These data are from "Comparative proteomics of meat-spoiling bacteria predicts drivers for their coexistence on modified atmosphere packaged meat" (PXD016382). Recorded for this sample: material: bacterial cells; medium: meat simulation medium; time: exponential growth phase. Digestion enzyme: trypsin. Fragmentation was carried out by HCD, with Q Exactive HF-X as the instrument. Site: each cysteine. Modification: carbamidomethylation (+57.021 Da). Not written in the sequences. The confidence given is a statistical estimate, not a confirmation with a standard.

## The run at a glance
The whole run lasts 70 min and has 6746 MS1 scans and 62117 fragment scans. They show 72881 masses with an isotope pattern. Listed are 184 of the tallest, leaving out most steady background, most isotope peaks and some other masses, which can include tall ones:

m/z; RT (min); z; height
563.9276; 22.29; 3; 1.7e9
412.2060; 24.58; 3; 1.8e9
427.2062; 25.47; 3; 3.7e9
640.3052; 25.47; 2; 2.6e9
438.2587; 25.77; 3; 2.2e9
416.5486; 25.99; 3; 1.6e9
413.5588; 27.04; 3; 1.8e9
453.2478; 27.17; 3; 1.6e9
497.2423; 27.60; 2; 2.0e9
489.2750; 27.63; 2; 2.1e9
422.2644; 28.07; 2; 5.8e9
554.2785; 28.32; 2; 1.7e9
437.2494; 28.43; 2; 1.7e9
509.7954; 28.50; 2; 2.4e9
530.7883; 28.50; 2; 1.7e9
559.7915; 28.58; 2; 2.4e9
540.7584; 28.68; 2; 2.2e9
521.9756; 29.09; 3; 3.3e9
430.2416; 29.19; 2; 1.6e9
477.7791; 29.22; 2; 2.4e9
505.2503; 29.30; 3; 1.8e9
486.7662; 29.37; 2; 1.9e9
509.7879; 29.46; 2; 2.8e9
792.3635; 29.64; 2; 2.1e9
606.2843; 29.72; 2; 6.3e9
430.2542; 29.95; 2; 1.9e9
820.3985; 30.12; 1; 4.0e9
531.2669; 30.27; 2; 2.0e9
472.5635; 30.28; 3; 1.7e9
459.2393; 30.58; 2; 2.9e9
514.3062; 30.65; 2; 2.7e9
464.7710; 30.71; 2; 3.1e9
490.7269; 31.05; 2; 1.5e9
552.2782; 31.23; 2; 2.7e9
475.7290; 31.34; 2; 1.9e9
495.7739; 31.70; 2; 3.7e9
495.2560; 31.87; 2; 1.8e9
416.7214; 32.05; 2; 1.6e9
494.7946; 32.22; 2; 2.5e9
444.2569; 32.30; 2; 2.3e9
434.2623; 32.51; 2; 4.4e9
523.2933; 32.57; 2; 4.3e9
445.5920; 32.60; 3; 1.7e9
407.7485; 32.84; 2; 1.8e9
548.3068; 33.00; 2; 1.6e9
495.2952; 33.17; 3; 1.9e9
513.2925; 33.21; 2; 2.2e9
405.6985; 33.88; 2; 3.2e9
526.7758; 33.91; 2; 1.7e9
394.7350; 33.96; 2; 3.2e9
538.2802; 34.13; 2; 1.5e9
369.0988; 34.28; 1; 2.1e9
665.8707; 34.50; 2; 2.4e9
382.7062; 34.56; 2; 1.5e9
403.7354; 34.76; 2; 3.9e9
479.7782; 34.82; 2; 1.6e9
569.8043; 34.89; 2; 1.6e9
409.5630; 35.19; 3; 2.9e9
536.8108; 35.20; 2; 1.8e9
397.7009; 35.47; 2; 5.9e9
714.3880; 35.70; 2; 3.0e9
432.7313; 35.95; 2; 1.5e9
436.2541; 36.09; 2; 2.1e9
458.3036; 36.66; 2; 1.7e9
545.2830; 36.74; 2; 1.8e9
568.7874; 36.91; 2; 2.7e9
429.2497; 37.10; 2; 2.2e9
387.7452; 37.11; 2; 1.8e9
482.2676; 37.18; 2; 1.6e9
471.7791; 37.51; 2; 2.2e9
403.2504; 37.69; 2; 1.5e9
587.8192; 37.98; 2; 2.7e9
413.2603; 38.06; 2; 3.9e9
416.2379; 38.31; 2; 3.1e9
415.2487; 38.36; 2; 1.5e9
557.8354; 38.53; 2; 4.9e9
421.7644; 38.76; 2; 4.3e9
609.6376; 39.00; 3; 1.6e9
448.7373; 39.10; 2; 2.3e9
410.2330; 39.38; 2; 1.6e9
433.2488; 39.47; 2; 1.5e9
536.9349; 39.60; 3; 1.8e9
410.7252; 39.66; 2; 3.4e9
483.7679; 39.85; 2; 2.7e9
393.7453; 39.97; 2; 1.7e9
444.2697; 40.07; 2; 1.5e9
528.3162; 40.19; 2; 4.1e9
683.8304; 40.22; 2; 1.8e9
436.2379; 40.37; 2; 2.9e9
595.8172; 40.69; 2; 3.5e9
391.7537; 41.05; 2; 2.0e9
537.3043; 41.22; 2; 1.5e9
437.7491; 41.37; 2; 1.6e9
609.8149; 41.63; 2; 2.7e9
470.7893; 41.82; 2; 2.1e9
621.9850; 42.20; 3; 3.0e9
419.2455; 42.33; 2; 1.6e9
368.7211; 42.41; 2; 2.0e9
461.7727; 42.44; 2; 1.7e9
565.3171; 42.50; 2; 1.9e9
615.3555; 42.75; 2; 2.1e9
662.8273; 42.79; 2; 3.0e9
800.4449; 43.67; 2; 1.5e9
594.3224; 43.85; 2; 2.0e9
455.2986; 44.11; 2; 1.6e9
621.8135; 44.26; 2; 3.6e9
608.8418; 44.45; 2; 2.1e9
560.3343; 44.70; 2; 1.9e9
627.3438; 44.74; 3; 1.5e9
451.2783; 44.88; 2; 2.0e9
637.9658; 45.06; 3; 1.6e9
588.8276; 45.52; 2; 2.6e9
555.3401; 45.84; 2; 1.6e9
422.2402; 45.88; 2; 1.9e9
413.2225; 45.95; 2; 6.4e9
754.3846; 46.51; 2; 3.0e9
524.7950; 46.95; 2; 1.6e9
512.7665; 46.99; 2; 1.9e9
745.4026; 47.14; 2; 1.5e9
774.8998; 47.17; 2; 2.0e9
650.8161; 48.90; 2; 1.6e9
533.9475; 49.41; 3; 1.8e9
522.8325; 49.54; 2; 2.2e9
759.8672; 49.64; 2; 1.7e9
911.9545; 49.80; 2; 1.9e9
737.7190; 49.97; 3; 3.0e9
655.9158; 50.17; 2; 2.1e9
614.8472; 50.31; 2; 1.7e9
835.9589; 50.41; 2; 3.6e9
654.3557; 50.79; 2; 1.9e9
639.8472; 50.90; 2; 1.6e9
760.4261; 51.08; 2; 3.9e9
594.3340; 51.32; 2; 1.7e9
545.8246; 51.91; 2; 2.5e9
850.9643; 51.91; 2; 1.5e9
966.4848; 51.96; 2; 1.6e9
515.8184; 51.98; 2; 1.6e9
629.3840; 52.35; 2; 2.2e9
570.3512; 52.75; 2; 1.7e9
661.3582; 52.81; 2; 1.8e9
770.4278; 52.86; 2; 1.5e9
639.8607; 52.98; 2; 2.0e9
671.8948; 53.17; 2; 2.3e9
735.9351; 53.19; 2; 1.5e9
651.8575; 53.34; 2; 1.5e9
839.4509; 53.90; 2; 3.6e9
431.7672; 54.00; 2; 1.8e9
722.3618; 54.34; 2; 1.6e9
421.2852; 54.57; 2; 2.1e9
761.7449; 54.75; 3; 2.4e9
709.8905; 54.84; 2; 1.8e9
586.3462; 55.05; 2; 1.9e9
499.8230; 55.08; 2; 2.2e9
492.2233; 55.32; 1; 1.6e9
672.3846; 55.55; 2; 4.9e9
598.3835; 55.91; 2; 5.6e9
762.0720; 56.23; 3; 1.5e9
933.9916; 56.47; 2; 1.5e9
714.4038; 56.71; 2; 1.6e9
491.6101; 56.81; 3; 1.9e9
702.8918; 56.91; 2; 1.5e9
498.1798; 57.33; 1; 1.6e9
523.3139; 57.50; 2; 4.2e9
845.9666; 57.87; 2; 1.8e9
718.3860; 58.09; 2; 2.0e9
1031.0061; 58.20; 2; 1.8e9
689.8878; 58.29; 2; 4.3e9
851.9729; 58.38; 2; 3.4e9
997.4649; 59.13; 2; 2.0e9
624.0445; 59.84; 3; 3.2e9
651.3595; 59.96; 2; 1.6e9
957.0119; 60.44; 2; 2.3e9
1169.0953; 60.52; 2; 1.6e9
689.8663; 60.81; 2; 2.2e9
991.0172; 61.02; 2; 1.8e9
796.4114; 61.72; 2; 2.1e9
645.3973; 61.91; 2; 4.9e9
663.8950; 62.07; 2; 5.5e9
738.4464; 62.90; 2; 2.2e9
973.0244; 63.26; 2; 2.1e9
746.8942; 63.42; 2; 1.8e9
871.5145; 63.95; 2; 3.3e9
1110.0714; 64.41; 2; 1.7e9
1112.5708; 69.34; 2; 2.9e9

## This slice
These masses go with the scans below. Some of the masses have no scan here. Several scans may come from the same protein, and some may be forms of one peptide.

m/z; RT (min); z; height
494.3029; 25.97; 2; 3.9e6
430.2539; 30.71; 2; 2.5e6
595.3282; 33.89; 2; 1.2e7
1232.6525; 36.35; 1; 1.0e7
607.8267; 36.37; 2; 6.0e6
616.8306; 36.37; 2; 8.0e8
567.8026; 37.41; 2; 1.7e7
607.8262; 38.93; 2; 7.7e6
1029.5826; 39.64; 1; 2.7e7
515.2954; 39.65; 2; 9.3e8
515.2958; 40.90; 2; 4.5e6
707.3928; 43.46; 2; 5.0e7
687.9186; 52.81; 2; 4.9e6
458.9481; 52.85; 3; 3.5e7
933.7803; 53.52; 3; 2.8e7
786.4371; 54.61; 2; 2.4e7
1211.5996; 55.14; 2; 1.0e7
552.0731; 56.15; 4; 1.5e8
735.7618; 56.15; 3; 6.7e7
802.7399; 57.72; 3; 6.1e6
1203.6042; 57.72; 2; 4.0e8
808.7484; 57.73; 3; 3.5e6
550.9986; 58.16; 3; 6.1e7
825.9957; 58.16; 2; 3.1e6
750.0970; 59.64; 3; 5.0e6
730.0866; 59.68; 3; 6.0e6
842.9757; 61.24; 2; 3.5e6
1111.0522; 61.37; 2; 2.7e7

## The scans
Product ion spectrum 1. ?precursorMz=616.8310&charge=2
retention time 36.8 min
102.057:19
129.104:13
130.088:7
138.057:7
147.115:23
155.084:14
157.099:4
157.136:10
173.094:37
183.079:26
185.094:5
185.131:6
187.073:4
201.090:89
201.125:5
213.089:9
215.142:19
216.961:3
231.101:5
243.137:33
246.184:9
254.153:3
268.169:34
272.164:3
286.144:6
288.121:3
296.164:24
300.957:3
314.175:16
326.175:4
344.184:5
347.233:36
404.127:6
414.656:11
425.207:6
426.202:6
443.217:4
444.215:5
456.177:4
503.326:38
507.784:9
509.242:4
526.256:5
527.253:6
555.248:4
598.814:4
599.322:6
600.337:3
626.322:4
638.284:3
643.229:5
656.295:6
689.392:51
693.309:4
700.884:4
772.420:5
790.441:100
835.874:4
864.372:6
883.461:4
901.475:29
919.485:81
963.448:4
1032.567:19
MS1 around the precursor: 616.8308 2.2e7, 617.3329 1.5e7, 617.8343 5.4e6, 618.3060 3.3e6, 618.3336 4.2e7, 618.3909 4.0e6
Assignments:
m/z 147.12: y1
m/z 246.18: y2
m/z 347.23: y3
m/z 503.33: y5
m/z 689.39: y7
m/z 790.44: y8
m/z 919.49: y9
m/z 1032.57: y10
m/z 201.09: b2
m/z 314.18: b3
m/z 443.22: b4
m/z 129.10: y1-H2O
m/z 130.09: y1-NH3
m/z 600.34: y6-H2O
m/z 901.48: y9-H2O
m/z 507.78: y10-H2O++
m/z 183.08: b2-H2O
m/z 296.16: b3-H2O
m/z 425.21: b4-H2O
m/z 526.26: b5-H2O
m/z 102.06: a1
m/z 173.09: a2
m/z 157.10: int GV
m/z 157.14: int AI-CO
m/z 185.13: int AI
m/z 187.07: int AD
m/z 201.13: int VT
m/z 213.09: int ET-H2O
m/z 215.14: int IE-CO
m/z 231.10: int ET
m/z 243.14: int IE
m/z 288.12: int TAD
m/z 326.18: int IET-H2O
m/z 344.18: int IET
Peptide call: EAIETADGVTVK, confident
Source protein: Dihydrolipoyl dehydrogenase (lpdA, A0A7Z8G4T7)

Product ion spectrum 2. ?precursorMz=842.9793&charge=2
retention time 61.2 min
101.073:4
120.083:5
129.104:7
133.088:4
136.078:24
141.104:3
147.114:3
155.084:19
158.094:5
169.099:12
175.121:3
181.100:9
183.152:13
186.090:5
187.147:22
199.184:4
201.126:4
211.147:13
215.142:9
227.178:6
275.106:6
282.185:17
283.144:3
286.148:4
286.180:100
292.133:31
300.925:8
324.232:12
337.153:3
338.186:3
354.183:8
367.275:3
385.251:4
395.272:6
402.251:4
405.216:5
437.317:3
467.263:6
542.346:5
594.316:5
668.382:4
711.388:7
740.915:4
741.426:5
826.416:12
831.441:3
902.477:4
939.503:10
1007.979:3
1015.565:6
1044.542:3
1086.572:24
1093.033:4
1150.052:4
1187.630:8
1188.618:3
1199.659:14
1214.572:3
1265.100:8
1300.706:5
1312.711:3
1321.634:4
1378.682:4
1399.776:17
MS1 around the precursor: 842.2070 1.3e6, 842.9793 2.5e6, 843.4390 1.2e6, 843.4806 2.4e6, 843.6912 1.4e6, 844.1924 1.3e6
Assignments:
m/z 286.18: y3
m/z 385.25: y4
m/z 668.38: b6
m/z 831.44: b7
m/z 902.48: b8
m/z 1015.57: b9
m/z 1187.63: b11
m/z 594.32: b11++
m/z 1300.71: b12
m/z 1399.78: b13
m/z 405.22: int YAIG
m/z 136.08: imm. Y
Peptide call: TNKPNIYAIGDIVPGL, fairly confident
Source protein: Dihydrolipoyl dehydrogenase (lpdA, A0A7Z8G4T7)

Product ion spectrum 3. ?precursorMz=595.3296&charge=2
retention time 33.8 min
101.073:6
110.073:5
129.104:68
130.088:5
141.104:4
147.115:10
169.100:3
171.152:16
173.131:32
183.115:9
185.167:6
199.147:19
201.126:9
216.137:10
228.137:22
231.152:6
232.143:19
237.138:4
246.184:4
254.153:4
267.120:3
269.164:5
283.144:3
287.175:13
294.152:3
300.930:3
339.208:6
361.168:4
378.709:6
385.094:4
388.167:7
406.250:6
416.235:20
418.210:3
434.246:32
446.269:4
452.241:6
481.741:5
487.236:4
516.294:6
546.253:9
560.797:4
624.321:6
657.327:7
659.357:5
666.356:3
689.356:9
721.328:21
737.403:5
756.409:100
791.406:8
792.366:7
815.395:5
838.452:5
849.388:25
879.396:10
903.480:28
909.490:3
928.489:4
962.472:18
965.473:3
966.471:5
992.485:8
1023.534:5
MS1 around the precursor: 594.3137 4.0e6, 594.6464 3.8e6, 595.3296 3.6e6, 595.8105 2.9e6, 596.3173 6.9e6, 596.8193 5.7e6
Assignments:
m/z 232.14: y2
m/z 418.21: y4
m/z 659.36: y6
m/z 756.41: y7
m/z 378.71: y7++
m/z 903.48: y8
m/z 452.24: y8++
m/z 516.29: y9++
m/z 287.18: b3
m/z 434.25: b4
m/z 269.16: b3-H2O
m/z 416.24: b4-H2O
m/z 406.25: a4
m/z 339.21: int PLQ
m/z 101.07: imm. Q
Peptide call: ASKFPLQAN[+0.9840]GR, fairly confident
Source protein: Dihydrolipoyl dehydrogenase (lpdA, A0A7Z8G4T7)

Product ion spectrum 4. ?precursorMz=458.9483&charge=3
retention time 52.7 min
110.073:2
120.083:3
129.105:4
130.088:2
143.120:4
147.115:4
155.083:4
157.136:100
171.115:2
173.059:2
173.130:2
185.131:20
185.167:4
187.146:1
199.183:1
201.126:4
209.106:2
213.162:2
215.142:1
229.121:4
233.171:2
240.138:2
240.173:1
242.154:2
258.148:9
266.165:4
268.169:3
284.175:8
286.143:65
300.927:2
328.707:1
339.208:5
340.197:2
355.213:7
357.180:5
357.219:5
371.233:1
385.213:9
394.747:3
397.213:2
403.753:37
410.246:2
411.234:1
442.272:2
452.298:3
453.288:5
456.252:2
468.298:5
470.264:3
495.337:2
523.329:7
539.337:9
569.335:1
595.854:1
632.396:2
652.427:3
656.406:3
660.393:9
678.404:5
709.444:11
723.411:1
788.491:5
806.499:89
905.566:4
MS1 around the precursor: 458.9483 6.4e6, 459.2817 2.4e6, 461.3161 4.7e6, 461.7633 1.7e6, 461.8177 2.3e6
Assignments:
m/z 147.12: y1
m/z 284.18: y2
m/z 355.21: y3
m/z 468.30: y4
m/z 539.34: y5
m/z 652.43: y6
m/z 709.44: y7
m/z 806.50: y8
m/z 403.75: y8++
m/z 905.57: y9
m/z 453.29: y9++
m/z 595.85: y12++
m/z 185.13: b2
m/z 242.15: b3
m/z 357.18: b4
m/z 470.26: b5
m/z 569.34: b6
m/z 723.41: b8
m/z 129.11: y1-H2O
m/z 130.09: y1-NH3
m/z 266.17: y2-H2O
m/z 157.14: a2
m/z 442.27: a5
m/z 143.12: int IG-CO
m/z 155.08: int PG
m/z 171.12: int IG
m/z 173.06: int GD
m/z 185.17: int IV-CO
m/z 201.13: int DI-CO
m/z 209.11: int AH
m/z 213.16: int IV
m/z 229.12: int DI
m/z 268.17: int PGL
m/z 286.14: int IGD
m/z 339.21: int PGLA
m/z 385.21: int GDIV
m/z 523.33: int PGLALA
m/z 110.07: imm. H
Peptide call: AIGDIVPGLALAHK, confident
Source protein: Dihydrolipoyl dehydrogenase (lpdA, A0A7Z8G4T7)

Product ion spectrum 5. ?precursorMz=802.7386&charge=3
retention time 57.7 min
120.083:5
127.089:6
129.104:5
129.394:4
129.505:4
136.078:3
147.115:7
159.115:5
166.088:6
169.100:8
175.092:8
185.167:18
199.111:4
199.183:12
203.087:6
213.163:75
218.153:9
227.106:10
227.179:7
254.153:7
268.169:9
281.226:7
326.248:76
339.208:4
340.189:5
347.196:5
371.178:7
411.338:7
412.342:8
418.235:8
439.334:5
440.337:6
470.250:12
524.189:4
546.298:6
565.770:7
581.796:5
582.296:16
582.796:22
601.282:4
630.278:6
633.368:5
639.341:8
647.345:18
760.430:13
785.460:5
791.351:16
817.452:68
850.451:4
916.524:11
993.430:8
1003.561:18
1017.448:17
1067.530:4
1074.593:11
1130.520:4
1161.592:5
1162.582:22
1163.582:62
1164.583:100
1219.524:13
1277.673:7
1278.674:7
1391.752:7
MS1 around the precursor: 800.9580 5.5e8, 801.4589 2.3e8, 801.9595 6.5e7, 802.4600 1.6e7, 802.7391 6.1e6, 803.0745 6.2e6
Assignments:
m/z 147.12: y1
m/z 218.15: y2
m/z 347.20: y3
m/z 418.24: y4
m/z 546.30: y5
m/z 647.35: y6
m/z 760.43: y7
m/z 817.45: y8
m/z 916.52: y9
m/z 1003.56: y10
m/z 1074.59: y11
m/z 203.09: b2
m/z 371.18: b4
m/z 470.25: b5
m/z 630.28: b6
m/z 993.43: b9
m/z 1219.52: b11
m/z 129.10: y1-H2O
m/z 175.09: a2
m/z 268.17: int PAV
m/z 340.19: int PEL
m/z 524.19: int CFTD
m/z 120.08: imm. F
Peptide call: AMPAVCFTDPELASVGLTQAEAK, confident
Source protein: Dihydrolipoyl dehydrogenase (lpdA, A0A7Z8G4T7)

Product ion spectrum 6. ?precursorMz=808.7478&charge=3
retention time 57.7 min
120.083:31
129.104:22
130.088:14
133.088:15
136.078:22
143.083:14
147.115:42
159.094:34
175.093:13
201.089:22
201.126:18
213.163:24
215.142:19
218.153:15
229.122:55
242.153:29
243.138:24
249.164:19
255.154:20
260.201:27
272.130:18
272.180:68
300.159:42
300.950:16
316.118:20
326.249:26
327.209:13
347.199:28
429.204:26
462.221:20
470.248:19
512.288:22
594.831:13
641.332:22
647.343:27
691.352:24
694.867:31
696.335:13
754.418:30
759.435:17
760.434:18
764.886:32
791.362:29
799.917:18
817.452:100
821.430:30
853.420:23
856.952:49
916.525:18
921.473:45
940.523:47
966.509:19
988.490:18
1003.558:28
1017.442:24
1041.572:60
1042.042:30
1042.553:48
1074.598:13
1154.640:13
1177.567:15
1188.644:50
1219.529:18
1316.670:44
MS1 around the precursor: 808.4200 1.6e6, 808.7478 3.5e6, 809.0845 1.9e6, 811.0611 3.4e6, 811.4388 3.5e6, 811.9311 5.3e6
Assignments:
m/z 147.12: y1
m/z 218.15: y2
m/z 347.20: y3
m/z 647.34: y6
m/z 760.43: y7
m/z 817.45: y8
m/z 916.53: y9
m/z 1003.56: y10
m/z 1074.60: y11
m/z 129.10: y1-H2O
m/z 130.09: y1-NH3
m/z 201.13: y2-NH3
m/z 272.13: int AEA
m/z 120.08: imm. F
Peptide call: AM[+15.9949]PAVCFTDPELASVGLTQAEAK at M+2, tentative or AMPAVCFTDP[+15.9949]ELASVGLTQAEAK at M+2, doubtful
Localization is not certain.
Source protein: Dihydrolipoyl dehydrogenase (lpdA, A0A7Z8G4T7)

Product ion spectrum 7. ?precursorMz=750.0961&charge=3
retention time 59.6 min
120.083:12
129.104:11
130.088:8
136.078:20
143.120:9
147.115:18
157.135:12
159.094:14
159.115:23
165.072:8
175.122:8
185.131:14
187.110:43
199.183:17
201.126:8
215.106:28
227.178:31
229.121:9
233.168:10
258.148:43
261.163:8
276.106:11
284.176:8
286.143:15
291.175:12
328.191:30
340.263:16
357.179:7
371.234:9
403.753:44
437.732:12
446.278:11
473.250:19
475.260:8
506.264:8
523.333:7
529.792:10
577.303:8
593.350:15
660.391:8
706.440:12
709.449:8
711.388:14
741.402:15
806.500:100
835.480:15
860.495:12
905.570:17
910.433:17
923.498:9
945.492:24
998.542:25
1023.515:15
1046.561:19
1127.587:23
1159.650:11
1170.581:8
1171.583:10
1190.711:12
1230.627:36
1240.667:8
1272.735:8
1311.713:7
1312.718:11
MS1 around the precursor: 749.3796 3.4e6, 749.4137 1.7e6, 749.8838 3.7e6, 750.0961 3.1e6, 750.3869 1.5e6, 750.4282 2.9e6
Relative to scan 4, this peptide measures about 873.44 Da heavier. Recurring here: that scan's y1, y2, y7, y8, y8++ and y9. Moved by the same mass: scan 4's b4 to 1230.63 (b11 here).
Assignments:
m/z 147.12: y1
m/z 284.18: y2
m/z 709.45: y7
m/z 806.50: y8
m/z 403.75: y8++
m/z 905.57: y9
m/z 1190.71: y12
m/z 711.39: b6
m/z 437.73: b7++
m/z 945.49: b8
m/z 473.25: b8++
m/z 529.79: b9++
m/z 1230.63: b11
m/z 129.10: y1-H2O
m/z 130.09: y1-NH3
m/z 286.14: int IGD
m/z 328.19: int DIV
m/z 357.18: int AIGD
m/z 523.33: int PGLALA
m/z 136.08: imm. Y
Peptide call: [+43.0058]-TNKPNIYAIGDIVPGLALAHK, tentative
Source protein: Dihydrolipoyl dehydrogenase (lpdA, A0A7Z8G4T7), if the peptide is right

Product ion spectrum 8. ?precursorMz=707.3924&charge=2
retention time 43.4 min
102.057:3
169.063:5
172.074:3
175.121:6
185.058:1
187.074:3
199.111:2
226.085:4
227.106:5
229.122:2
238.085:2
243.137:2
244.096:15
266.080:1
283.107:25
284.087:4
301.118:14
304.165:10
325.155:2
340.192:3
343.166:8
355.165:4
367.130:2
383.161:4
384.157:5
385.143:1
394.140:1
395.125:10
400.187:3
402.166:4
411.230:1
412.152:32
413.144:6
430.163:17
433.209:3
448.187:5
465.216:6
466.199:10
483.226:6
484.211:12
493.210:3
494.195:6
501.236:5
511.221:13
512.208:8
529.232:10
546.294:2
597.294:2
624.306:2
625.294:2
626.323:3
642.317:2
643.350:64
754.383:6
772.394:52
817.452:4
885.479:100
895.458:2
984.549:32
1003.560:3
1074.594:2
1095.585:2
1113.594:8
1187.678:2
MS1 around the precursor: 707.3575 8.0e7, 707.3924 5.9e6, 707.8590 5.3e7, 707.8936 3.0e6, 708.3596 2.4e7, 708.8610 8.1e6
Assignments:
m/z 546.29: y5
m/z 817.45: y8
m/z 1003.56: y10
m/z 1074.59: y11
m/z 1187.68: y12
m/z 227.11: b2
m/z 340.19: b3
m/z 411.23: b4
m/z 199.11: a2
m/z 102.06: imm. E
Peptide call: PELASVGLTQAEAK, tentative
Source protein: Dihydrolipoyl dehydrogenase (lpdA, A0A7Z8G4T7), if the peptide is right

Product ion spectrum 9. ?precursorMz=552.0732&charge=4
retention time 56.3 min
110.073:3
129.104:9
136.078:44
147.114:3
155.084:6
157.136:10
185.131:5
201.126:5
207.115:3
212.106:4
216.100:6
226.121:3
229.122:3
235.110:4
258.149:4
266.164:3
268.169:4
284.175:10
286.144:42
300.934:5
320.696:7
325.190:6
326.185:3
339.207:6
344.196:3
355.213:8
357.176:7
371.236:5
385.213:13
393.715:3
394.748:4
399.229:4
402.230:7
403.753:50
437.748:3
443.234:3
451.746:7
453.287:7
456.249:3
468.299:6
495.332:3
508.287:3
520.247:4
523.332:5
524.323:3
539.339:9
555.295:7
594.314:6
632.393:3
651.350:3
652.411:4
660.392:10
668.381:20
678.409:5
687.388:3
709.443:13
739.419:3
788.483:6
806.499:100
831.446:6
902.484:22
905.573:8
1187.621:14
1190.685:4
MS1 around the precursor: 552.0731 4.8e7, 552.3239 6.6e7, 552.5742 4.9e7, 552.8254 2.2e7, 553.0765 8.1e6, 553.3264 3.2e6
Compared with scan 2, this peptide measures about 520.32 Da heavier. Shared peaks include that scan's b6, b7, b8, b11 and b11++. Shifted by that mass: scan 2's y3 to 806.50 (y8 here), y4 to 905.57 (y9 here).
Assignments:
m/z 147.11: y1
m/z 284.18: y2
m/z 355.21: y3
m/z 468.30: y4
m/z 539.34: y5
m/z 709.44: y7
m/z 806.50: y8
m/z 403.75: y8++
m/z 905.57: y9
m/z 453.29: y9++
m/z 216.10: b2
m/z 344.20: b3
m/z 555.30: b5
m/z 668.38: b6
m/z 831.45: b7
m/z 902.48: b8
m/z 451.75: b8++
m/z 508.29: b9++
m/z 1187.62: b11
m/z 594.31: b11++
m/z 129.10: y1-H2O
m/z 266.16: y2-H2O
m/z 326.19: b3-H2O
m/z 651.35: b6-NH3
m/z 443.23: b8-NH3++
m/z 155.08: int PG
m/z 157.14: int AI-CO
m/z 185.13: int AI
m/z 201.13: int DI-CO
m/z 207.12: int YA-CO
m/z 212.11: int PN
m/z 229.12: int DI
m/z 235.11: int YA
m/z 268.17: int PGL
m/z 286.14: int IGD
m/z 325.19: int PNI
m/z 339.21: int PGLA
m/z 385.21: int GDIV
m/z 399.23: int IGDI
m/z 523.33: int PGLALA
m/z 110.07: imm. H
m/z 136.08: imm. Y
Peptide call: TNKPNIYAIGDIVPGLALAHK, confident
Source protein: Dihydrolipoyl dehydrogenase (lpdA, A0A7Z8G4T7)

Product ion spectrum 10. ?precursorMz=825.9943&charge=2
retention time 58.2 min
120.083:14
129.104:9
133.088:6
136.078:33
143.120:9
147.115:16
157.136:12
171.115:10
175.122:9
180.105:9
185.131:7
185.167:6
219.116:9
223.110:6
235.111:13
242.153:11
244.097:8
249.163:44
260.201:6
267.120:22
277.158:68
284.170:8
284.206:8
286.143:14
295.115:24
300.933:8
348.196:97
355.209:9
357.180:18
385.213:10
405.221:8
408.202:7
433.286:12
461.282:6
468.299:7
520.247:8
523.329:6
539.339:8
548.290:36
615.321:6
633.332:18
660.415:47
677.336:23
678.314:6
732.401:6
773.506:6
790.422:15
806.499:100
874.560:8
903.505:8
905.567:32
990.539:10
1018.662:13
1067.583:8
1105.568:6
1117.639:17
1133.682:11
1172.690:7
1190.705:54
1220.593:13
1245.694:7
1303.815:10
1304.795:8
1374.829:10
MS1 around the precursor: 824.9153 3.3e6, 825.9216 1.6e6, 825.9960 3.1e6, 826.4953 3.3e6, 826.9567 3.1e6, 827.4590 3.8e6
Compared with scan 4, the neutral mass is about 276.15 Da heavier. The peaks in common include scan 4's y1, y3, y4, y5, y8 and y9. Shifted by that mass: scan 4's b2 to 461.28 (b4 here), b4 to 633.33 (b6 here).
Assignments:
m/z 147.12: y1
m/z 355.21: y3
m/z 468.30: y4
m/z 539.34: y5
m/z 806.50: y8
m/z 905.57: y9
m/z 1018.66: y10
m/z 1133.68: y11
m/z 1190.71: y12
m/z 1374.83: y14
m/z 277.16: b2
m/z 348.20: b3
m/z 461.28: b4
m/z 633.33: b6
m/z 129.10: y1-H2O
m/z 1172.69: y12-H2O
m/z 615.32: b6-H2O
m/z 249.16: a2
m/z 433.29: a4
m/z 143.12: int IG-CO
m/z 157.14: int AI-CO
m/z 171.12: int IG
m/z 185.13: int AI
m/z 235.11: int YA
m/z 242.15: int AIG
m/z 286.14: int IGD
m/z 357.18: int AIGD
m/z 385.21: int GDIV
m/z 405.22: int YAIG
m/z 523.33: int PGLALA
m/z 136.08: imm. Y
Peptide call: IYAIGDIVPGLALAHK, confident
Source protein: Dihydrolipoyl dehydrogenase (lpdA, A0A7Z8G4T7)

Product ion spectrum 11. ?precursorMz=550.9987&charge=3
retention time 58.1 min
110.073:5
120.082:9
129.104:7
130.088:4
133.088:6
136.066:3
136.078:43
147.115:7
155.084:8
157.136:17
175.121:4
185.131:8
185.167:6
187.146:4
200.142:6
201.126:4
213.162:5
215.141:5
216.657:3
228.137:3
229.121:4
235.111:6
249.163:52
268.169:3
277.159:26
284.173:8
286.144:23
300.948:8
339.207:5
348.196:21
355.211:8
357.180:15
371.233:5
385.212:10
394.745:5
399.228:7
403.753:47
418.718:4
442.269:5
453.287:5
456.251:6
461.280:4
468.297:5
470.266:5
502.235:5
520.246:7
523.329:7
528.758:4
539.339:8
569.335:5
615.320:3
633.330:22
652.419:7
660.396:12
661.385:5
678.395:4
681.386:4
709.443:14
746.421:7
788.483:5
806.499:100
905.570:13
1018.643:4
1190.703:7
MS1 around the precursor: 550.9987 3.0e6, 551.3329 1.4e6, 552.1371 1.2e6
Same neutral mass as scan 10, in a different charge state and at about the same time. Recurring here: that scan's y1, y3, y4, y5, y8, y9, y10 and y12.
Assignments:
m/z 147.12: y1
m/z 284.17: y2
m/z 355.21: y3
m/z 468.30: y4
m/z 539.34: y5
m/z 652.42: y6
m/z 709.44: y7
m/z 806.50: y8
m/z 403.75: y8++
m/z 905.57: y9
m/z 453.29: y9++
m/z 1018.64: y10
m/z 1190.70: y12
m/z 277.16: b2
m/z 348.20: b3
m/z 461.28: b4
m/z 633.33: b6
m/z 746.42: b7
m/z 129.10: y1-H2O
m/z 130.09: y1-NH3
m/z 615.32: b6-H2O
m/z 249.16: a2
m/z 155.08: int PG
m/z 157.14: int AI-CO
m/z 185.13: int AI
m/z 185.17: int IV-CO
m/z 201.13: int DI-CO
m/z 213.16: int IV
m/z 229.12: int DI
m/z 235.11: int YA
m/z 268.17: int PGL
m/z 286.14: int IGD
m/z 339.21: int PGLA
m/z 357.18: int AIGD
m/z 385.21: int GDIV
m/z 399.23: int IGDI
m/z 523.33: int PGLALA
m/z 110.07: imm. H
m/z 136.08: imm. Y
Peptide call: IYAIGDIVPGLALAHK, confident
Source protein: Dihydrolipoyl dehydrogenase (lpdA, A0A7Z8G4T7)

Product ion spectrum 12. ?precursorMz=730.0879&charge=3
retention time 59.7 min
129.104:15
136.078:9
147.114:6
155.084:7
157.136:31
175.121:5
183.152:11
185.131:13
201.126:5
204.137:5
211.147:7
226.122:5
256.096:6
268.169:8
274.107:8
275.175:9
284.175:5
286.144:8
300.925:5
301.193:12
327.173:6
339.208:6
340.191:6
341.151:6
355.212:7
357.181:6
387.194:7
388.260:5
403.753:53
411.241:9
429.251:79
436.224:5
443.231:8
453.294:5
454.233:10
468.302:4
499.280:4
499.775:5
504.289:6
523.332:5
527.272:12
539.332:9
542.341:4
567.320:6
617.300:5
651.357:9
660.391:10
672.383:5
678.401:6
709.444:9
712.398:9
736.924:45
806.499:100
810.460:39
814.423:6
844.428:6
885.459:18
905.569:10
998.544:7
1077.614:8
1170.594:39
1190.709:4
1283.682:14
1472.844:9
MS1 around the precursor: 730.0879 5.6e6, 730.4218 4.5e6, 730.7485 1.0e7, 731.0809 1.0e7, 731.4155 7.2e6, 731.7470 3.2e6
Against scan 9, this peptide measures about 17.02 Da lighter. Shared peaks include scan 9's y2, y3, y4, y5, y7, y8, y8++ and y9. Shifted by that mass, divided by the ion's charge: that scan's b3 to 327.17, b6 to 651.36, b7 to 814.42, b8 to 885.46, b8++ to 443.23.
Assignments:
m/z 147.11: y1
m/z 284.18: y2
m/z 355.21: y3
m/z 468.30: y4
m/z 539.33: y5
m/z 709.44: y7
m/z 806.50: y8
m/z 403.75: y8++
m/z 905.57: y9
m/z 1190.71: y12
m/z 327.17: b3
m/z 651.36: b6
m/z 814.42: b7
m/z 885.46: b8
m/z 443.23: b8++
m/z 998.54: b9
m/z 499.78: b9++
m/z 1170.59: b11
m/z 1283.68: b12
m/z 129.10: y1-H2O
m/z 155.08: b3-H2O++
m/z 157.14: int AI-CO
m/z 185.13: int AI
m/z 226.12: int N[-17.0265]K
m/z 268.17: int PGL
m/z 286.14: int IGD
m/z 339.21: int PGLA
m/z 357.18: int AIGD
m/z 523.33: int PGLALA
m/z 672.38: int PNIYAI
m/z 136.08: imm. Y
Peptide call: TN[-17.0265]KPNIYAIGDIVPGLALAHK, tentative or TNKPN[-17.0265]IYAIGDIVPGLALAHK, doubtful
Localization is not certain.
Source protein: Dihydrolipoyl dehydrogenase (lpdA, A0A7Z8G4T7), if the peptide is right

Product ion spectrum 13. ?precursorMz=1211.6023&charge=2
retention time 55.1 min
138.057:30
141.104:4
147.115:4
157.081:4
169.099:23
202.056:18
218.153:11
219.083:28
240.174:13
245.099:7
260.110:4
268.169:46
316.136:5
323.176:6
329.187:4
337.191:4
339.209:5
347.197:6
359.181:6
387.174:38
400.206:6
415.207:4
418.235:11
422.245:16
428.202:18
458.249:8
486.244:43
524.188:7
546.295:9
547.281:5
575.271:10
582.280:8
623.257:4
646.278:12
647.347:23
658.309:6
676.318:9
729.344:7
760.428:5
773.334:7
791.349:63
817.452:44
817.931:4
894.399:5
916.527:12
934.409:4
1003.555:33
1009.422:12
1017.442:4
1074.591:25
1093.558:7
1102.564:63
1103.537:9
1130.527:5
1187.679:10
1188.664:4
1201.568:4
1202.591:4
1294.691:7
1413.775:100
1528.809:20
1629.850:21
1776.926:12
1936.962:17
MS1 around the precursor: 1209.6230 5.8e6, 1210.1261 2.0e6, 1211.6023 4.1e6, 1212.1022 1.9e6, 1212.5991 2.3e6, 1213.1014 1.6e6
Relative to scan 5, this peptide measures about 16.00 Da heavier. The peaks in common include that scan's y4, y5, y6, y7, y8, y9, y10 and y11. Moved by the same mass: that scan's b2 to 219.08, b4 to 387.17, b5 to 486.24, b6 to 646.28, b9 to 1009.42.
Assignments:
m/z 147.12: y1
m/z 218.15: y2
m/z 347.20: y3
m/z 418.24: y4
m/z 546.30: y5
m/z 647.35: y6
m/z 760.43: y7
m/z 817.45: y8
m/z 916.53: y9
m/z 1003.56: y10
m/z 1074.59: y11
m/z 1187.68: y12
m/z 1413.78: y14
m/z 1528.81: y15
m/z 1629.85: y16
m/z 1776.93: y17
m/z 1936.96: y18
m/z 1102.56: y21++
m/z 219.08: b2
m/z 316.14: b3
m/z 387.17: b4
m/z 486.24: b5
m/z 646.28: b6
m/z 894.40: b8
m/z 1009.42: b9
m/z 329.19: y3-H2O
m/z 1093.56: y21-H2O++
m/z 323.18: b4-CH4SO
m/z 422.25: b5-CH4SO
m/z 582.28: b6-CH4SO
m/z 729.34: b7-CH4SO
m/z 359.18: a4
m/z 458.25: a5
m/z 1202.59: prec-H2O++
m/z 141.10: int PA-CO
m/z 169.10: int PA
m/z 245.10: int M[+15.9949]P
m/z 260.11: int VC
m/z 268.17: int PAV
m/z 415.21: int M[+15.9949]PAV
m/z 428.20: int PAVC
m/z 524.19: int CFTD
m/z 575.27: int PAVCF
m/z 676.32: int PAVCFT
Peptide call: AM[+15.9949]PAVCFTDPELASVGLTQAEAK, confident
Source protein: Dihydrolipoyl dehydrogenase (lpdA, A0A7Z8G4T7)

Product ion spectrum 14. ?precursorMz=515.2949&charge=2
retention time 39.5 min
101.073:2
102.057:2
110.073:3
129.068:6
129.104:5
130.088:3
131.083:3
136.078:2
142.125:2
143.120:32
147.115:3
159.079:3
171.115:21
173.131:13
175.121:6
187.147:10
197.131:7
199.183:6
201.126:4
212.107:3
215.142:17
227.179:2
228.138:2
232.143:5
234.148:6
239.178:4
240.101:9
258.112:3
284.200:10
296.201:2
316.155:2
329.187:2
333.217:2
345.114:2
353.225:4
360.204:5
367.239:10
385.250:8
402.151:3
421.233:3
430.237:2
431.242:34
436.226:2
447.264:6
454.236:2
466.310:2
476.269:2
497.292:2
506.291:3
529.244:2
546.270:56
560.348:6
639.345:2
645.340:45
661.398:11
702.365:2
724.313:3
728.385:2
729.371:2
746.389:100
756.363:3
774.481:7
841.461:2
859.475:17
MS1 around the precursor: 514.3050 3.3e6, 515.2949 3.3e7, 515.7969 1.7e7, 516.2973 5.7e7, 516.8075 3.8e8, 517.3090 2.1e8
Assignments:
m/z 175.12: y1
m/z 232.14: y2
m/z 360.20: y3
m/z 431.24: y4
m/z 546.27: y5
m/z 645.34: y6
m/z 746.39: y7
m/z 859.48: y8
m/z 430.24: y8++
m/z 171.12: b2
m/z 284.20: b3
m/z 385.25: b4
m/z 529.24: y5-NH3
m/z 728.39: y7-H2O
m/z 841.46: y8-H2O
m/z 421.23: y8-H2O++
m/z 367.24: b4-H2O
m/z 466.31: b5-H2O
m/z 143.12: a2
m/z 506.29: prec-H2O++
m/z 173.13: int TV-CO
m/z 187.15: int IT-CO
m/z 197.13: int IT-H2O
m/z 199.18: int LI-CO
m/z 201.13: int TV
m/z 215.14: int IT
m/z 227.18: int LI
m/z 316.16: int TVD
m/z 101.07: imm. Q
Peptide call: GLITVDAQGR, confident
Source protein: Dihydrolipoyl dehydrogenase (lpdA, A0A7Z8G4T7)

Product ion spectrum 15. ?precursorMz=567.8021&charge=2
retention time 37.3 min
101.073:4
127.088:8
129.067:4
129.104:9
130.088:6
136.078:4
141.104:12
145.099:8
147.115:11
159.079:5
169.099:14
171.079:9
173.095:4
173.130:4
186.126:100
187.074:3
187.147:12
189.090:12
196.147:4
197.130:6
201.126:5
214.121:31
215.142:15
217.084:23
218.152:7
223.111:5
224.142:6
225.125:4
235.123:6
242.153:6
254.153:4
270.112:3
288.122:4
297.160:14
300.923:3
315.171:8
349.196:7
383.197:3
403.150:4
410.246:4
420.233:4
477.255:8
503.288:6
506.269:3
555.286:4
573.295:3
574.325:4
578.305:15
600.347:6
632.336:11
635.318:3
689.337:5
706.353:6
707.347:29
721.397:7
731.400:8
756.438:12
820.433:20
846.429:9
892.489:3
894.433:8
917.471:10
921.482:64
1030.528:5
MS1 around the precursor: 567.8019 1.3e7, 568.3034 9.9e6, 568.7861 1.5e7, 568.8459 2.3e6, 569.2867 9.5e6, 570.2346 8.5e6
Assignments:
m/z 147.12: y1
m/z 218.15: y2
m/z 349.20: y3
m/z 420.23: y4
m/z 477.26: y5
m/z 578.31: y6
m/z 707.35: y7
m/z 820.43: y8
m/z 921.48: y9
m/z 214.12: b2
m/z 315.17: b3
m/z 129.10: y1-H2O
m/z 130.09: y1-NH3
m/z 201.13: y2-NH3
m/z 689.34: y7-H2O
m/z 297.16: b3-H2O
m/z 410.25: b4-H2O
m/z 186.13: a2
m/z 101.07: int GA-CO
m/z 129.07: int GA
m/z 159.08: int TG
m/z 187.15: int TI-CO
m/z 197.13: int TI-H2O
m/z 215.14: int TI
m/z 270.11: int ETG-H2O
m/z 288.12: int ETG
Peptide call: NVTIETGAMAK, confident
Source protein: Dihydrolipoyl dehydrogenase (lpdA, A0A7Z8G4T7)
Probably co-isolated: ELSTAEMVEK, charge 2, m/z 568.79; its peaks: y4 506.27, y5 635.32, y6 706.35, y8 894.43

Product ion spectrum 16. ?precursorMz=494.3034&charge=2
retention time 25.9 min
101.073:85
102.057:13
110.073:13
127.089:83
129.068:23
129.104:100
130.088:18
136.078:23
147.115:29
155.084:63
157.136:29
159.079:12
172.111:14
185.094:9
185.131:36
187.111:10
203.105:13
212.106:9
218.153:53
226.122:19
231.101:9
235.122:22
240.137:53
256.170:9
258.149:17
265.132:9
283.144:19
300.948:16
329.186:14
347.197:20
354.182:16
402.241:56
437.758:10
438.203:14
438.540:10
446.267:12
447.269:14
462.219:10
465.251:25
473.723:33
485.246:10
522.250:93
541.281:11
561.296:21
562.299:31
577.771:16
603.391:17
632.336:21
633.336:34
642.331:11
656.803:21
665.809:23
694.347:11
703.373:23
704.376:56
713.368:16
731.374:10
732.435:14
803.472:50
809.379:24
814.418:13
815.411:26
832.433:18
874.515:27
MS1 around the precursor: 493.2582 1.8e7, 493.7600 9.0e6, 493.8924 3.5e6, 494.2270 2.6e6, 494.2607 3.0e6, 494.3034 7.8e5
Assignments:
m/z 147.12: y1
m/z 603.39: y6
m/z 732.44: y7
m/z 803.47: y8
m/z 402.24: y8++
m/z 874.52: y9
m/z 437.76: y9++
m/z 185.13: b2
m/z 256.17: b3
m/z 129.10: y1-H2O
m/z 130.09: y1-NH3
m/z 157.14: a2
m/z 102.06: imm. E
Peptide call: IAAEAISGKK, leaning or LAAEKINTK, doubtful
Different peptides fit this precursor.
Source protein: Dihydrolipoyl dehydrogenase (lpdA, A0A7Z8G4T7), if the peptide is right

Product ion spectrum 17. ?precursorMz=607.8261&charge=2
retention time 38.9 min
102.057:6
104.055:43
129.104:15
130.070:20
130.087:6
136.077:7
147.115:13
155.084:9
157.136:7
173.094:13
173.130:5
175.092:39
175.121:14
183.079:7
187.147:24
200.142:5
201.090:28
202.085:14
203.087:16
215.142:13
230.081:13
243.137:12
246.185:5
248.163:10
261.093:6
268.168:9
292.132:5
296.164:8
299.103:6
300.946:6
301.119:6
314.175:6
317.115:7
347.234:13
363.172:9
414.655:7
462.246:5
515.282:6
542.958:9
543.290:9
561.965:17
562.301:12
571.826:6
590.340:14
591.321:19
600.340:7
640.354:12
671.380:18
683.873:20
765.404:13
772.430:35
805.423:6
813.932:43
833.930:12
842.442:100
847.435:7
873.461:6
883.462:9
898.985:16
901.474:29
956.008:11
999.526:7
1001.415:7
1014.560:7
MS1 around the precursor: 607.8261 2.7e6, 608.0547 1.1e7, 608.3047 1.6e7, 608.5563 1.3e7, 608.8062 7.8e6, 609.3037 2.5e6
Against scan 1, the neutral mass is about 18.01 Da lighter. The peaks in common include scan 1's b2, b3, y1, y2 and y3. Shifted by that mass: that scan's y7 to 671.38, y8 to 772.43, y9 to 901.47, y10 to 1014.56.
Assignments:
m/z 147.12: y1
m/z 246.19: y2
m/z 347.23: y3
m/z 600.34: y6
m/z 671.38: y7
m/z 772.43: y8
m/z 901.47: y9
m/z 1014.56: y10
m/z 201.09: b2
m/z 314.18: b3
m/z 129.10: y1-H2O
m/z 130.09: y1-NH3
m/z 883.46: y9-H2O
m/z 183.08: b2-H2O
m/z 296.16: b3-H2O
m/z 102.06: a1
m/z 173.09: a2
Peptide call: EAIETAD[-18.0106]GVTVK, fairly confident
Source protein: Dihydrolipoyl dehydrogenase (lpdA, A0A7Z8G4T7)

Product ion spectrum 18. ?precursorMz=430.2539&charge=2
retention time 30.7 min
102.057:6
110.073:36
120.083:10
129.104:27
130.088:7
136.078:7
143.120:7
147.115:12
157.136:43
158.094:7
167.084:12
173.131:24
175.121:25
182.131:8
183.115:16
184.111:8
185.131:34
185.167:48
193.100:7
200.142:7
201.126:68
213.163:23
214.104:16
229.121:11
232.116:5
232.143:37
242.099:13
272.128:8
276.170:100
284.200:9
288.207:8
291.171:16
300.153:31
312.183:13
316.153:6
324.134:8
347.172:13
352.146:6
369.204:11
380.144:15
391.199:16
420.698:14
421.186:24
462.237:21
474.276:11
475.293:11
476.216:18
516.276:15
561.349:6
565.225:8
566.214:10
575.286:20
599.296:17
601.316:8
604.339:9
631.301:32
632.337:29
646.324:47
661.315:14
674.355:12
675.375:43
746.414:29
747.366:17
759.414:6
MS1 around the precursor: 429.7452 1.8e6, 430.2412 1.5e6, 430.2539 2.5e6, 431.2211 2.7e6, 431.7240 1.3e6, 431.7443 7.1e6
Assignments:
m/z 147.12: y1
m/z 291.17: y3
m/z 475.29: y5
m/z 604.34: y6
m/z 675.38: y7
m/z 746.41: y8
m/z 185.13: b2
m/z 129.10: y1-H2O
m/z 130.09: y1-NH3
m/z 157.14: a2
m/z 102.06: imm. E
Peptide call: IAAEAISGK, confident
Source protein: Dihydrolipoyl dehydrogenase (lpdA, A0A7Z8G4T7)

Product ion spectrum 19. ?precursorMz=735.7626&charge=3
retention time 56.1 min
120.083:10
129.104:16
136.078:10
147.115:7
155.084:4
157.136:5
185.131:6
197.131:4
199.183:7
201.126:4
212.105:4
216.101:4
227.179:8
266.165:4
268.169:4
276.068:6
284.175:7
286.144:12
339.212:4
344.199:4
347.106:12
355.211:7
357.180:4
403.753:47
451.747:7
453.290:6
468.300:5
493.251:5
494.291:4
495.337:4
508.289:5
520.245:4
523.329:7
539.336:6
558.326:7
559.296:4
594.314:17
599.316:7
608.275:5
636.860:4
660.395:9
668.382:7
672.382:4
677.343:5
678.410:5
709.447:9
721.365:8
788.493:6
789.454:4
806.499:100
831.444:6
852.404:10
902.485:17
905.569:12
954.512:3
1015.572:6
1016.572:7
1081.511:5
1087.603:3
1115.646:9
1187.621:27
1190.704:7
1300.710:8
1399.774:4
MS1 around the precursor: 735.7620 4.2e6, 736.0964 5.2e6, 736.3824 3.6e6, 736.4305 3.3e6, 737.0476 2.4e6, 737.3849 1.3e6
Same neutral mass as scan 9, at another charge and at about the same time. Recurring here: scan 9's y3, y4, y5, y7, y8, y8++, y9 and y9++.
Assignments:
m/z 147.12: y1
m/z 284.18: y2
m/z 355.21: y3
m/z 468.30: y4
m/z 539.34: y5
m/z 709.45: y7
m/z 806.50: y8
m/z 403.75: y8++
m/z 905.57: y9
m/z 453.29: y9++
m/z 1190.70: y12
m/z 216.10: b2
m/z 344.20: b3
m/z 668.38: b6
m/z 831.44: b7
m/z 902.49: b8
m/z 451.75: b8++
m/z 1015.57: b9
m/z 508.29: b9++
m/z 1187.62: b11
m/z 594.31: b11++
m/z 1300.71: b12
m/z 1399.77: b13
m/z 129.10: y1-H2O
m/z 266.17: y2-H2O
m/z 155.08: int PG
m/z 157.14: int AI-CO
m/z 185.13: int AI
m/z 197.13: int VP
m/z 212.11: int PN
m/z 268.17: int PGL
m/z 286.14: int IGD
m/z 357.18: int AIGD
m/z 523.33: int PGLALA
m/z 559.30: int PNIYA
m/z 672.38: int PNIYAI
m/z 136.08: imm. Y
m/z 1016.57: b9 iso1
Peptide call: TNKPNIYAIGDIVPGLALAHK, confident
Source protein: Dihydrolipoyl dehydrogenase (lpdA, A0A7Z8G4T7)

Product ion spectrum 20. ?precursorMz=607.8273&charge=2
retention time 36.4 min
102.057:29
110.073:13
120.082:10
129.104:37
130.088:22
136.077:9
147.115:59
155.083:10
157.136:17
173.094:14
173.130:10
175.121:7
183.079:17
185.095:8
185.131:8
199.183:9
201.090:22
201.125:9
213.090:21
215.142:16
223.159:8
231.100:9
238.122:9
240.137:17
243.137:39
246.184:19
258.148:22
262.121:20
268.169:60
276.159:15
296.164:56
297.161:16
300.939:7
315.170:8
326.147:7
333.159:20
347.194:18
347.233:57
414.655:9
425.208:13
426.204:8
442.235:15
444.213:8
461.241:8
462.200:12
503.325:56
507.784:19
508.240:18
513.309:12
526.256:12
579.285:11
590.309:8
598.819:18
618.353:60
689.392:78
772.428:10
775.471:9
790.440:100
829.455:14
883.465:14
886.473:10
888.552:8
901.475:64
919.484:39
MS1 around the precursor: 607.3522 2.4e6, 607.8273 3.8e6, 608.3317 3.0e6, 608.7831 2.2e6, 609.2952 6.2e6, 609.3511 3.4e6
The same precursor as scan 17, but 3 min earlier. A modification may sit on another residue here, which would move the fragments between the two sites. The peaks in common include scan 17's b2, y1, y2, y3 and y9.
Assignments:
m/z 147.12: y1
m/z 246.18: y2
m/z 347.23: y3
m/z 503.33: y5
m/z 618.35: y6
m/z 689.39: y7
m/z 790.44: y8
m/z 901.48: y9
m/z 507.78: y10++
m/z 201.09: b2
m/z 425.21: b4
m/z 526.26: b5
m/z 129.10: y1-H2O
m/z 130.09: y1-NH3
m/z 772.43: y8-H2O
m/z 883.47: y9-H2O
m/z 442.24: y9-H2O++
m/z 183.08: b2-H2O
m/z 296.16: b3-H2O
m/z 579.29: b6-H2O
m/z 102.06: a1
m/z 173.09: a2
m/z 598.82: prec-H2O++
m/z 157.14: int AI-CO
m/z 173.13: int VT-CO
m/z 185.10: int E[-18.0106]T-CO
m/z 185.13: int AI
m/z 201.13: int VT
m/z 213.09: int E[-18.0106]T
m/z 240.14: int GVT-H2O
m/z 258.15: int GVT
Peptide call: EAIE[-18.0106]TADGVTVK, fairly confident or EAIET[-18.0106]ADGVTVK, doubtful
Localization is not certain.
Source protein: Dihydrolipoyl dehydrogenase (lpdA, A0A7Z8G4T7)

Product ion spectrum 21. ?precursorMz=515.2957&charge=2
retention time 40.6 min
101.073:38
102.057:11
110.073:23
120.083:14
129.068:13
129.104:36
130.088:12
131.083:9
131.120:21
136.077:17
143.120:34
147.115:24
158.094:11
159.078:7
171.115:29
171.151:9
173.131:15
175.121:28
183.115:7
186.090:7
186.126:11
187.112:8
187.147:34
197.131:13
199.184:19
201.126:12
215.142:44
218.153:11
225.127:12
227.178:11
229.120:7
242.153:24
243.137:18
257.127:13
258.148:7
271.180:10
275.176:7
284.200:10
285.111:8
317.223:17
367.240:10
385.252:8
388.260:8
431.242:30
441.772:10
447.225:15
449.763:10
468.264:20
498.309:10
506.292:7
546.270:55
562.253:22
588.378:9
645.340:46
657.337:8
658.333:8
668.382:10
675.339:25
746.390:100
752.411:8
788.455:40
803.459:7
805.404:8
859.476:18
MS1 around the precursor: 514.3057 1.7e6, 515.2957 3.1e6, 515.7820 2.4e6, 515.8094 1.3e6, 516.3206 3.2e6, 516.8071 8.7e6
The same precursor as scan 14. Shared peaks include scan 14's b3, b4, y1, y4, y5, y6, y7 and y8.
Assignments:
m/z 175.12: y1
m/z 431.24: y4
m/z 546.27: y5
m/z 645.34: y6
m/z 746.39: y7
m/z 859.48: y8
m/z 171.12: b2
m/z 284.20: b3
m/z 385.25: b4
m/z 158.09: y1-NH3
m/z 367.24: b4-H2O
m/z 143.12: a2
m/z 506.29: prec-H2O++
m/z 257.13: int AQG
m/z 101.07: imm. Q
Peptide call: GLITVDAQGR, confident
Source protein: Dihydrolipoyl dehydrogenase (lpdA, A0A7Z8G4T7)

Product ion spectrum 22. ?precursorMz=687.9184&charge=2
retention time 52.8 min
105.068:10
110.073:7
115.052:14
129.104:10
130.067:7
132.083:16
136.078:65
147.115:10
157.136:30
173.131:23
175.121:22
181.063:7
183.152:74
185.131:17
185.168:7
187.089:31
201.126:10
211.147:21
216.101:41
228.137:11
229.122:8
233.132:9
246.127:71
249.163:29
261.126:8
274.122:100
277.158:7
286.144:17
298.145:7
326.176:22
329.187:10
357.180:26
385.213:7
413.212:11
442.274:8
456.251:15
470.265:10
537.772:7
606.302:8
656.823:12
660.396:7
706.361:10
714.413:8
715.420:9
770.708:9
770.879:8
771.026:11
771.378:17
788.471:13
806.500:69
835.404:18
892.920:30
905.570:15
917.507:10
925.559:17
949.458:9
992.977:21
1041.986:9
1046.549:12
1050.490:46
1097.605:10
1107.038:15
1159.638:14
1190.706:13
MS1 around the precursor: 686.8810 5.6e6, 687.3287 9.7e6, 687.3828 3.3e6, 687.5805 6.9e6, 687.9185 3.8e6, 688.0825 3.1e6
The same neutral mass as scan 4, in a different charge state and at about the same time. The peaks in common include that scan's b2, b4, b5, y1, y8 and y9.
Assignments:
m/z 147.12: y1
m/z 806.50: y8
m/z 905.57: y9
m/z 1190.71: y12
m/z 185.13: b2
m/z 357.18: b4
m/z 470.27: b5
m/z 129.10: y1-H2O
m/z 157.14: a2
m/z 329.19: a4
m/z 442.27: a5
m/z 110.07: imm. H
Peptide call: AIGDIVPGLALAHK, leaning
Source protein: Dihydrolipoyl dehydrogenase (lpdA, A0A7Z8G4T7), if the peptide is right

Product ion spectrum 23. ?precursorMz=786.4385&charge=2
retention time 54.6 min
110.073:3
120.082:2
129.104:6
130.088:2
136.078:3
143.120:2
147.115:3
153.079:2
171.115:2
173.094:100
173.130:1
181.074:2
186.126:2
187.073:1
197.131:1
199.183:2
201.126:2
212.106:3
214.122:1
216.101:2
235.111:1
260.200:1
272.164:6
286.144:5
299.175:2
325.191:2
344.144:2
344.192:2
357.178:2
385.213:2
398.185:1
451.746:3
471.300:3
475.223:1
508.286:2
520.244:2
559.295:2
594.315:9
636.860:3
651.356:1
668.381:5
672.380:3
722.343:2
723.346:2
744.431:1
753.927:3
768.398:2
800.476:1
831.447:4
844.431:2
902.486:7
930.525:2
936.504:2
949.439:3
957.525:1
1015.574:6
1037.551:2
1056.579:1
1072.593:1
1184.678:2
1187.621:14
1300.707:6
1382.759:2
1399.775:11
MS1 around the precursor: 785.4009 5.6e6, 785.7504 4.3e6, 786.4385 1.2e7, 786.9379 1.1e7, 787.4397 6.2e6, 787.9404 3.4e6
Against scan 2, the neutral mass is about 113.08 Da lighter. The peaks in common include scan 2's b6, b7, b8, b9, b11, b11++, b12 and b13. Moved by the same mass: that scan's y3 to 173.09 (y2 here), y4 to 272.16 (y3 here).
Assignments:
m/z 173.09: y2
m/z 272.16: y3
m/z 216.10: b2
m/z 668.38: b6
m/z 831.45: b7
m/z 902.49: b8
m/z 451.75: b8++
m/z 1015.57: b9
m/z 508.29: b9++
m/z 1072.59: b10
m/z 1187.62: b11
m/z 594.32: b11++
m/z 1300.71: b12
m/z 1399.78: b13
m/z 651.36: b6-NH3
m/z 1382.76: b13-NH3
m/z 143.12: int IG-CO
m/z 171.12: int IG
m/z 197.13: int VP
m/z 212.11: int PN
m/z 235.11: int YA
m/z 286.14: int IGD
m/z 325.19: int PNI
m/z 385.21: int GDIV
m/z 559.30: int PNIYA
m/z 672.38: int PNIYAI
m/z 136.08: imm. Y
Peptide call: TNKPNIYAIGDIVPG, confident
Source protein: Dihydrolipoyl dehydrogenase (lpdA, A0A7Z8G4T7)

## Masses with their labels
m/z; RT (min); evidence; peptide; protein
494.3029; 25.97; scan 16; IAAEAISGKK (uncertain); lpdA, if the peptide is right
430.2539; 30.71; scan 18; IAAEAISGK; lpdA
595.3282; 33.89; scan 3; ASKFPLQAN[+0.9840]GR; lpdA
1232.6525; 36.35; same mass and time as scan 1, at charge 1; EAIETADGVTVK; lpdA
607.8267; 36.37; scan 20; EAIE[-18.0106]TADGVTVK (site uncertain); lpdA
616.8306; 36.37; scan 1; EAIETADGVTVK; lpdA
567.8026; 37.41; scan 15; NVTIETGAMAK; lpdA
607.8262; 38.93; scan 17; EAIETAD[-18.0106]GVTVK; lpdA
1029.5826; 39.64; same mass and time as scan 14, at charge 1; GLITVDAQGR; lpdA
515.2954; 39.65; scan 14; GLITVDAQGR; lpdA
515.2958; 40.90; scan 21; GLITVDAQGR; lpdA
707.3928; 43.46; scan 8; PELASVGLTQAEAK (only a guess); lpdA, if the peptide is right
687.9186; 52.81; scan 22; AIGDIVPGLALAHK (uncertain); lpdA, if the peptide is right
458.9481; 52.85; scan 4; AIGDIVPGLALAHK; lpdA
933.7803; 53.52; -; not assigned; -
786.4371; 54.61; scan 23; TNKPNIYAIGDIVPG; lpdA
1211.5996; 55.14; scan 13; AM[+15.9949]PAVCFTDPELASVGLTQAEAK; lpdA
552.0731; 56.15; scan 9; TNKPNIYAIGDIVPGLALAHK; lpdA
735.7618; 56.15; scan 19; TNKPNIYAIGDIVPGLALAHK; lpdA
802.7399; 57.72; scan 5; AMPAVCFTDPELASVGLTQAEAK; lpdA
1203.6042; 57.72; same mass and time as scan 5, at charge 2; AMPAVCFTDPELASVGLTQAEAK; lpdA
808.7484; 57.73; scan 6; AM[+15.9949]PAVCFTDPELASVGLTQAEAK at M+2 (site uncertain); lpdA
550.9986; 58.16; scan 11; IYAIGDIVPGLALAHK; lpdA
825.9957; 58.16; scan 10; IYAIGDIVPGLALAHK; lpdA
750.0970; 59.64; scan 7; [+43.0058]-TNKPNIYAIGDIVPGLALAHK (uncertain); lpdA, if the peptide is right
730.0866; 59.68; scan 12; TN[-17.0265]KPNIYAIGDIVPGLALAHK (uncertain); lpdA, if the peptide is right
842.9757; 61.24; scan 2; TNKPNIYAIGDIVPGL; lpdA
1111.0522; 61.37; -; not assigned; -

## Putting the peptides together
- Scans 1, 2, 3, 4, 5, 6, 9, 10, 11, 13, 14, 15, 17, 18, 19, 20, 21 and 23: 11 peptides of Dihydrolipoyl dehydrogenase (lpdA, A0A7Z8G4T7). These scans cover residues 232-254, 295-325, 332-340, 348-370 and 378-388 of its 468 residues. Scans 7, 8, 12, 16 and 22 may belong here too.